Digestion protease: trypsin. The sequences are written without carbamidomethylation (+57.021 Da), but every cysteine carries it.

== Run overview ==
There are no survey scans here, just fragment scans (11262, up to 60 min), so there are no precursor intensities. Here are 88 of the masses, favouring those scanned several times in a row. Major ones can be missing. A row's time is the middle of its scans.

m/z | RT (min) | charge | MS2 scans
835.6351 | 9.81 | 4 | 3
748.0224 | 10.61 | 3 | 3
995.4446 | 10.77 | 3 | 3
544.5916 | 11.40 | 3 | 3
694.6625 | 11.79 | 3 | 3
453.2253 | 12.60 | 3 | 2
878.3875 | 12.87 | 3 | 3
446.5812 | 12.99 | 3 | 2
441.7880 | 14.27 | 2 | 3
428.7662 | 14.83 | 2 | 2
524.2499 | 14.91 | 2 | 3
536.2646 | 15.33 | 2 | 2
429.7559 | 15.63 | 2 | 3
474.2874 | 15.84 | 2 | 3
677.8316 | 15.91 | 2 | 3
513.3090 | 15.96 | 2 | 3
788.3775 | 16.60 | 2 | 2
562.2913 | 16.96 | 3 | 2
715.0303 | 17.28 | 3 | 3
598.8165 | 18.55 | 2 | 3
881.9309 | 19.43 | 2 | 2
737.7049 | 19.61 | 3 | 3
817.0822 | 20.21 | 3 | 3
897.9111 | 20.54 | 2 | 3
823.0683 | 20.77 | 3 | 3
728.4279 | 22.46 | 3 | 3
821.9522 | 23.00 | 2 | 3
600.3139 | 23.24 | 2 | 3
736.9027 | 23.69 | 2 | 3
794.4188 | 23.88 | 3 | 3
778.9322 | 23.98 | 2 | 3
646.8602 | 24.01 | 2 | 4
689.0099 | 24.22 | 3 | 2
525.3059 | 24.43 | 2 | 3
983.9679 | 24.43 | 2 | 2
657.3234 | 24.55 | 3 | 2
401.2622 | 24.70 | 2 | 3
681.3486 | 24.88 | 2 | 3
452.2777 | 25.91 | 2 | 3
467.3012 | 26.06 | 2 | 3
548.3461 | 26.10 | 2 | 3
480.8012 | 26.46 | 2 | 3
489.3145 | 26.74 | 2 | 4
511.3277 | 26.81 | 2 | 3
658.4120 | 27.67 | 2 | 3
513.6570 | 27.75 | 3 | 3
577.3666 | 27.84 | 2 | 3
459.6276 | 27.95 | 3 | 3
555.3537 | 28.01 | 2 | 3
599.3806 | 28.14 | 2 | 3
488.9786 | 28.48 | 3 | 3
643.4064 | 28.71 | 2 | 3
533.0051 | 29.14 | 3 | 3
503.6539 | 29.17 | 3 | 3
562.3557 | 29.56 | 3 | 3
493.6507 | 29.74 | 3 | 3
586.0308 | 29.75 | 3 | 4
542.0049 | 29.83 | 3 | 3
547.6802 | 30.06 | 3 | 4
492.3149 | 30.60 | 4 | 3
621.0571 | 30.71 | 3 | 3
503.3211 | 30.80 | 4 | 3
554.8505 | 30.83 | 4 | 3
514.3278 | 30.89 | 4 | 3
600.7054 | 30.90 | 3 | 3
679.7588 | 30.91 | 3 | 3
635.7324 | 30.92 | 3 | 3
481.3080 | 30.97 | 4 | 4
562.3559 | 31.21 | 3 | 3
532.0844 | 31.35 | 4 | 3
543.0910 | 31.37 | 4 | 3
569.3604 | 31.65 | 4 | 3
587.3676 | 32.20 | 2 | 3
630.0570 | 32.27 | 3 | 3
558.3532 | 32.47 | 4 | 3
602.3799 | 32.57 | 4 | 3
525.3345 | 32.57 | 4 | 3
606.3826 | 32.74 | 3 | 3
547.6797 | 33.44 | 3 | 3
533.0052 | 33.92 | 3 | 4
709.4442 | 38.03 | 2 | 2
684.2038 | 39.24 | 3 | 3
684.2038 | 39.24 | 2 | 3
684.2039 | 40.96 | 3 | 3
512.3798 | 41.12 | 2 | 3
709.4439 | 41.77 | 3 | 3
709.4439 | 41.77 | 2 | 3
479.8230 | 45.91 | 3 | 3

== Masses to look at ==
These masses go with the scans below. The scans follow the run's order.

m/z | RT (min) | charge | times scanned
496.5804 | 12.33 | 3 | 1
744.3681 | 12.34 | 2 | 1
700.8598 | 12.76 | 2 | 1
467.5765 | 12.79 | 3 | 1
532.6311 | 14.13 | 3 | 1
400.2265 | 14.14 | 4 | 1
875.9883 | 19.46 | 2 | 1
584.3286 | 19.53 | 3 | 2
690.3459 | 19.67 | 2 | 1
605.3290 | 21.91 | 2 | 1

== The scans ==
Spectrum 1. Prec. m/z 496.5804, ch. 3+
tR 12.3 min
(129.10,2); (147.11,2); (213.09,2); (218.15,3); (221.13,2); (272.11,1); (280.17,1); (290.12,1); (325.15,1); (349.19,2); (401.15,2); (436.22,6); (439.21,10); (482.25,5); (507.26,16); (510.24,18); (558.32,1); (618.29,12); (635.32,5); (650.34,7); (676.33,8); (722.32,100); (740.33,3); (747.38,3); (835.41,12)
Match: EGGGRAPDLQASMAK (confidence 99%)
Peak assignments: 129.10 y1-H2O, 147.11 y1, 213.09 PD internal, 218.15 y2, 272.11 ASM-H2O internal, 290.12 ASM internal, 349.19 y3, 436.22 y4, 439.21 b5-H2O, 507.26 y5, 510.24 b6-H2O, 618.29 y6-NH3, 635.32 y6, 722.32 b8-H2O, 740.33 b8, 835.41 b9-H2O

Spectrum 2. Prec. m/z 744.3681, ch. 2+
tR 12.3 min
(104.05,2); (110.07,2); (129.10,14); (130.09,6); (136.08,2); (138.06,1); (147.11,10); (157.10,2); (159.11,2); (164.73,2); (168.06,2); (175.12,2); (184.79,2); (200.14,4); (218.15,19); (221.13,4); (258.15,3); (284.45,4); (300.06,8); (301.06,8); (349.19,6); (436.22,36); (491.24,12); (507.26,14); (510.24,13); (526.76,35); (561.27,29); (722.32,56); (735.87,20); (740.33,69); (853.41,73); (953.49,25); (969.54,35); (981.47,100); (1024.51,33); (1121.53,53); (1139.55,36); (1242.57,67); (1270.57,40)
Same neutral mass as scan 1, in a different charge state and at about the same time. Recurring here: scan 1's b8, y1, y2, y3, y4 and y5.
Match: EGGGRAPDLQASMAK (confidence 99%)
Peak assignments: 104.05 immonium M, 129.10 y1-H2O, 130.09 y1-NH3, 147.11 y1, 200.14 y2-H2O, 218.15 y2, 349.19 y3, 436.22 y4, 491.24 b10(2+), 507.26 y5, 510.24 b6-H2O, 526.76 b11(2+), 561.27 b12-H2O(2+), 722.32 b8-H2O, 740.33 b8, 853.41 b9, 981.47 b10, 1121.53 b12-H2O, 1139.55 b12, 1270.57 b13

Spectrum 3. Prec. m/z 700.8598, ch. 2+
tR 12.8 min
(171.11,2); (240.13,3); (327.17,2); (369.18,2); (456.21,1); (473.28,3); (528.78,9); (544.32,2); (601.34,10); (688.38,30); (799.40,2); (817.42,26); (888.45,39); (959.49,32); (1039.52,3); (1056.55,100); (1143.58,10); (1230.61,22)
Match: VASSPAAESGAGALGR (confidence 99%)
Peak assignments: 171.11 b2, 240.13 b3-H2O, 327.17 b4-H2O, 369.18 PAAE internal, 456.21 PAAES internal, 473.28 y5, 528.78 y12(2+), 544.32 y6, 601.34 y7, 688.38 y8, 799.40 y9-H2O, 817.42 y9, 888.45 y10, 959.49 y11, 1039.52 y12-NH3, 1056.55 y12, 1143.58 y13, 1230.61 y14

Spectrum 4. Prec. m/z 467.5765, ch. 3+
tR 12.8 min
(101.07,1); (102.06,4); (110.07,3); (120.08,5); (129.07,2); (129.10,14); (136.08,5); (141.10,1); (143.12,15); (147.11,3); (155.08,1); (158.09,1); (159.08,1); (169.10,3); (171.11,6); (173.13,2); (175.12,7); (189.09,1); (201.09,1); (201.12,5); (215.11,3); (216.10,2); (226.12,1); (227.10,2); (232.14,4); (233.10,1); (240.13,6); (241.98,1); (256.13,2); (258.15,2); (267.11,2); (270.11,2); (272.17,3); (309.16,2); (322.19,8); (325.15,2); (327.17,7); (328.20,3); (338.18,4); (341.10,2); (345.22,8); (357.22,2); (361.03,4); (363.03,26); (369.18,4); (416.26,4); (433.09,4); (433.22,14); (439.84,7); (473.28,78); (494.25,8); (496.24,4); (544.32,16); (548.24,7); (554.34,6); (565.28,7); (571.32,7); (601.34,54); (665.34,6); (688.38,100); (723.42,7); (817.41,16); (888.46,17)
The same neutral mass as scan 3, at another charge and at about the same time. Recurring here: that scan's b2, y5, y6, y7, y8, y9 and y10.
Match: VASSPAAESGAGALGR (confidence 99%)
Peak assignments: 101.07 GA-CO internal, 102.06 immonium E, 129.07 GA internal, 141.10 PA-CO internal, 143.12 a2, 158.09 y1-NH3, 159.08 AS internal, 169.10 PA internal, 171.11 b2, 175.12 y1, 201.09 AE internal, 215.11 y2-NH3, 216.10 SGA internal, 232.14 y2, 240.13 b3-H2O, 256.13 SPA internal, 258.15 b3, 327.17 b4-H2O, 328.20 y3-NH3, 345.22 y3, 369.18 PAAE internal, 416.26 y4, 473.28 y5, 544.32 y6, 601.34 y7, 688.38 y8, 817.41 y9, 888.46 y10

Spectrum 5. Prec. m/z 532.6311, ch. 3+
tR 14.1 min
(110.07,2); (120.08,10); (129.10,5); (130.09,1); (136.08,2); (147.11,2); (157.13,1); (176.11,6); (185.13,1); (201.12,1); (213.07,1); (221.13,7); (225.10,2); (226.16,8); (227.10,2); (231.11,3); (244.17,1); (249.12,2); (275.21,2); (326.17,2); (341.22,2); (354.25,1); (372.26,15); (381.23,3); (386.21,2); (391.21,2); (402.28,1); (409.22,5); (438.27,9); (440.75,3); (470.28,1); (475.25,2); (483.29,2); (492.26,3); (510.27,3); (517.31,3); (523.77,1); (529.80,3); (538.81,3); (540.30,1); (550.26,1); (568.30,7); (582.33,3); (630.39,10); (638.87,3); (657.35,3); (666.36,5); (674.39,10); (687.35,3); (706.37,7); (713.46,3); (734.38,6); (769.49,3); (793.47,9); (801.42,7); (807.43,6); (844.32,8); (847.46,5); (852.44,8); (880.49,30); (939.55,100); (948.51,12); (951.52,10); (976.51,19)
Match: FTALSHPEVLEPKK (confidence 99%)
Peak assignments: 110.07 immonium H, 120.08 immonium F, 129.10 y1-H2O, 130.09 y1-NH3, 147.11 y1, 201.12 LS internal, 221.13 a2, 225.10 SH internal, 226.16 PK internal, 227.10 PE internal, 231.11 b2-H2O, 249.12 b2, 275.21 y2, 326.17 PEV internal, 354.25 y3-H2O, 372.26 y3, 409.22 ALSH internal, 470.28 y8(2+), 483.29 y4-H2O, 529.80 y9-H2O(2+), 538.81 y9(2+), 568.30 PEVLE internal, 582.33 y10(2+), 638.87 y11(2+), 674.39 y12(2+), 713.46 y6, 939.55 y8
Probably co-isolated: LASYLDKVR (2+, m/z 532.81): 185.13 b2, 402.28 y3, 517.31 y4, 630.39 y5, 880.49 y7

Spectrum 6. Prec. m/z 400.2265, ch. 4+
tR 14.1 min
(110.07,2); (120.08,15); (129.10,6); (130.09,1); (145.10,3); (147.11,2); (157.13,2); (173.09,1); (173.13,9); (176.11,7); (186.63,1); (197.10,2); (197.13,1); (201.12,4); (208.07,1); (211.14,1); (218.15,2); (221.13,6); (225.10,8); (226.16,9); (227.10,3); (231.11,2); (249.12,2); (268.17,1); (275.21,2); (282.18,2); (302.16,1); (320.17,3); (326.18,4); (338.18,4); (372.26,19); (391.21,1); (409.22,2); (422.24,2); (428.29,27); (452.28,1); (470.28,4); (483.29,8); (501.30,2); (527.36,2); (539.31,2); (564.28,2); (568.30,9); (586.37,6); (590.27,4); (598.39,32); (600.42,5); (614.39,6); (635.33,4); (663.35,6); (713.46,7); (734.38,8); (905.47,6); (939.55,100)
Match: FTALSHPEVLEPKK picked at isotope +2 (confidence 99%)
Peak assignments: 110.07 immonium H, 120.08 immonium F, 129.10 y1-H2O, 130.09 y1-NH3, 145.10 TA-CO internal, 147.11 y1, 173.09 TA internal, 173.13 LS-CO internal, 186.63 y3(2+), 197.10 SH-CO internal, 201.12 LS internal, 221.13 a2, 225.10 SH internal, 226.16 PK internal, 227.10 PE internal, 231.11 b2-H2O, 249.12 b2, 275.21 y2, 320.17 b6-H2O(2+), 338.18 LSH internal, 372.26 y3, 409.22 ALSH internal, 470.28 y8(2+), 483.29 y4-H2O, 501.30 y4, 568.30 PEVLE internal, 614.39 y5, 713.46 y6, 939.55 y8

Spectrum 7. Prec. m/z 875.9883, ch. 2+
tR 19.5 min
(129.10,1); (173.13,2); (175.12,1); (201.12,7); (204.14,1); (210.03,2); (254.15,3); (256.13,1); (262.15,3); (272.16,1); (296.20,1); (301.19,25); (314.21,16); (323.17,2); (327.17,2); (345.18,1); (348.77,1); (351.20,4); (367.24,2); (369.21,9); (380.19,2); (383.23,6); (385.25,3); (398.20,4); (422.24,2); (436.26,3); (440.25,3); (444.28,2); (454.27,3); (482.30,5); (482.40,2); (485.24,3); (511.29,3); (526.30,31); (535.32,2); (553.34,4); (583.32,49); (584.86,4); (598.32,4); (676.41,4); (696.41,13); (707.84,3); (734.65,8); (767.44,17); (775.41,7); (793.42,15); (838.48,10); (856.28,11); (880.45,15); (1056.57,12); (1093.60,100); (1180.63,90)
Match: SLLASVSPSAAALGPGAPGK (confidence 99%)
Peak assignments: 129.10 y1-H2O, 173.13 a2, 201.12 b2, 204.14 y2, 254.15 LAS-H2O internal, 256.13 PSA internal, 272.16 LAS internal, 296.20 b3-H2O, 301.19 y3, 314.21 b3, 323.17 PGAP internal, 327.17 PSAA internal, 345.18 ASVS internal, 367.24 b4-H2O, 380.19 PGAPG internal, 385.25 b4, 398.20 PSAAA internal, 454.27 b5-H2O, 511.29 PSAAAL internal, 526.30 y6, 553.34 b6-H2O, 583.32 y7, 696.41 y8, 767.44 y9, 838.48 y10, 1093.60 y13, 1180.63 y14

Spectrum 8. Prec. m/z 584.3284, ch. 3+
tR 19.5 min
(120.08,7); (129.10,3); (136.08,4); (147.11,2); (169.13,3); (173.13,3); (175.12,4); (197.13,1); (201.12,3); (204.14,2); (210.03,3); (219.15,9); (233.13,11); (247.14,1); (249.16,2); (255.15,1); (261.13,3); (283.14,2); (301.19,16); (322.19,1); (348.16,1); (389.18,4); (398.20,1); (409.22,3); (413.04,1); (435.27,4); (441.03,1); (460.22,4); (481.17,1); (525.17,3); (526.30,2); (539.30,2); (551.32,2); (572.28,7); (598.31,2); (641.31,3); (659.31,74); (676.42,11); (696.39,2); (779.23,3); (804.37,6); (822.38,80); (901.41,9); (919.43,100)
The same neutral mass as scan 7, at another charge and at about the same time. Shared peaks include that scan's b2, y2, y3 and y6.
Match: SLLASVSPSAAALGPGAPGK (confidence 90%)
Peak assignments: 129.10 y1-H2O, 147.11 y1, 173.13 a2, 201.12 b2, 204.14 y2, 301.19 y3, 526.30 y6

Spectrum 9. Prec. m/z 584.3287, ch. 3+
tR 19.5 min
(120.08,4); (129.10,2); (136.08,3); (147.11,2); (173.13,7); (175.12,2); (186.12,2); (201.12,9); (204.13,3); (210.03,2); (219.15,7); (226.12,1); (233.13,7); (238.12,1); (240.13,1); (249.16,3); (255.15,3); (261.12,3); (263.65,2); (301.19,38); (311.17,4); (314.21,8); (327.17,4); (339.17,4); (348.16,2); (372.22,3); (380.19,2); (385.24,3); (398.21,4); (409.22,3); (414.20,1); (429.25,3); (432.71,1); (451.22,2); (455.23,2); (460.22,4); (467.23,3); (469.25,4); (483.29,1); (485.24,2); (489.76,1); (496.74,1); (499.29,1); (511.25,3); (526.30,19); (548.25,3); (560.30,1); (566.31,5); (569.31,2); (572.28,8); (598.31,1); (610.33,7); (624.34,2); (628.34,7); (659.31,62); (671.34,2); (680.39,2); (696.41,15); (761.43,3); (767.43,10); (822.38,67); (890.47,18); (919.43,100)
The same precursor as scan 8 and at about the same time. Recurring here: that scan's b2, y1, y2, y3 and y6.
Match: SLLASVSPSAAALGPGAPGK (confidence 99%)
Peak assignments: 129.10 y1-H2O, 147.11 y1, 173.13 a2, 186.12 y2-H2O, 201.12 b2, 204.13 y2, 226.12 PGA internal, 263.65 y6(2+), 301.19 y3, 314.21 b3, 327.17 PSAA internal, 372.22 y4, 380.19 PGAPG internal, 385.24 b4, 398.21 PSAAA internal, 429.25 y5, 526.30 y6, 696.41 y8

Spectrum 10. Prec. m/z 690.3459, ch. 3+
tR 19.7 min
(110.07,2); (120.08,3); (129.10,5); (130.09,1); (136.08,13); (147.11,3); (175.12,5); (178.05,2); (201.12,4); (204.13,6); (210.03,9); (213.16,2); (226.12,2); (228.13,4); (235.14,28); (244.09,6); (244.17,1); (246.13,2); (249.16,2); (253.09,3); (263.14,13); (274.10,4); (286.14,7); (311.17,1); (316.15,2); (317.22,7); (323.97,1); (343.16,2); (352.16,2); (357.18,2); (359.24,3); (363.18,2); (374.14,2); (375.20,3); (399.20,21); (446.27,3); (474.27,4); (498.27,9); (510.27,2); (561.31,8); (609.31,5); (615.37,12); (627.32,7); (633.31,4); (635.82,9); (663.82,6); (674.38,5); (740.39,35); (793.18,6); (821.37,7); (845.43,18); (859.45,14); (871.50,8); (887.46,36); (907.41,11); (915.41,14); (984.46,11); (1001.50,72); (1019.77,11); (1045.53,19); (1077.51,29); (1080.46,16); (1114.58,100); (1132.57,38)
Match: ADVAWLSGHSGEGGALSDLAR (confidence 90%)
Peak assignments: 110.07 immonium H, 175.12 y1, 286.14 b3, 357.18 b4, 359.24 y3, 474.27 y4, 561.31 y5, 663.82 y14(2+), 674.38 y6, 859.45 y9, 1045.53 y11, 1132.57 y12

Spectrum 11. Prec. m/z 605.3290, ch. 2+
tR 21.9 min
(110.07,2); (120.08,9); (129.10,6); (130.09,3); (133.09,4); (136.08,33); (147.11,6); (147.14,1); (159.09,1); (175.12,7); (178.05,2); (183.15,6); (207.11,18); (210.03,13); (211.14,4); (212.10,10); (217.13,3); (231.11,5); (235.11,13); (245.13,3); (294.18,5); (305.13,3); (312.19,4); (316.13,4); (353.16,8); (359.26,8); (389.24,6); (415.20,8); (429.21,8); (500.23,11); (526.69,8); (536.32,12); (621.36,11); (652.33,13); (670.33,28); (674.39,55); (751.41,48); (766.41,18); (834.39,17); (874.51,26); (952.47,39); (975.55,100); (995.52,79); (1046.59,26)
Match: YATSIWEVIK (confidence 99%)
Peak assignments: 129.10 y1-H2O, 130.09 y1-NH3, 136.08 immonium Y, 147.11 y1, 159.09 immonium W, 207.11 a2, 235.11 b2, 359.26 y3, 415.20 WEV internal, 429.21 IWE internal, 674.39 y5, 874.51 y7, 975.55 y8, 1046.59 y9

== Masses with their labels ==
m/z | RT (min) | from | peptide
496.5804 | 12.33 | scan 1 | EGGGRAPDLQASMAK
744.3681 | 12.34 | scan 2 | EGGGRAPDLQASMAK
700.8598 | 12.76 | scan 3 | VASSPAAESGAGALGR
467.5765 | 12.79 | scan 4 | VASSPAAESGAGALGR
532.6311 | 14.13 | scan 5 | FTALSHPEVLEPKK
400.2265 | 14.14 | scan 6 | FTALSHPEVLEPKK picked at isotope +2
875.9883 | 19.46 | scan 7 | SLLASVSPSAAALGPGAPGK
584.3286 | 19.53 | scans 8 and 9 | SLLASVSPSAAALGPGAPGK
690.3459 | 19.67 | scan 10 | ADVAWLSGHSGEGGALSDLAR
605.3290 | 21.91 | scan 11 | YATSIWEVIK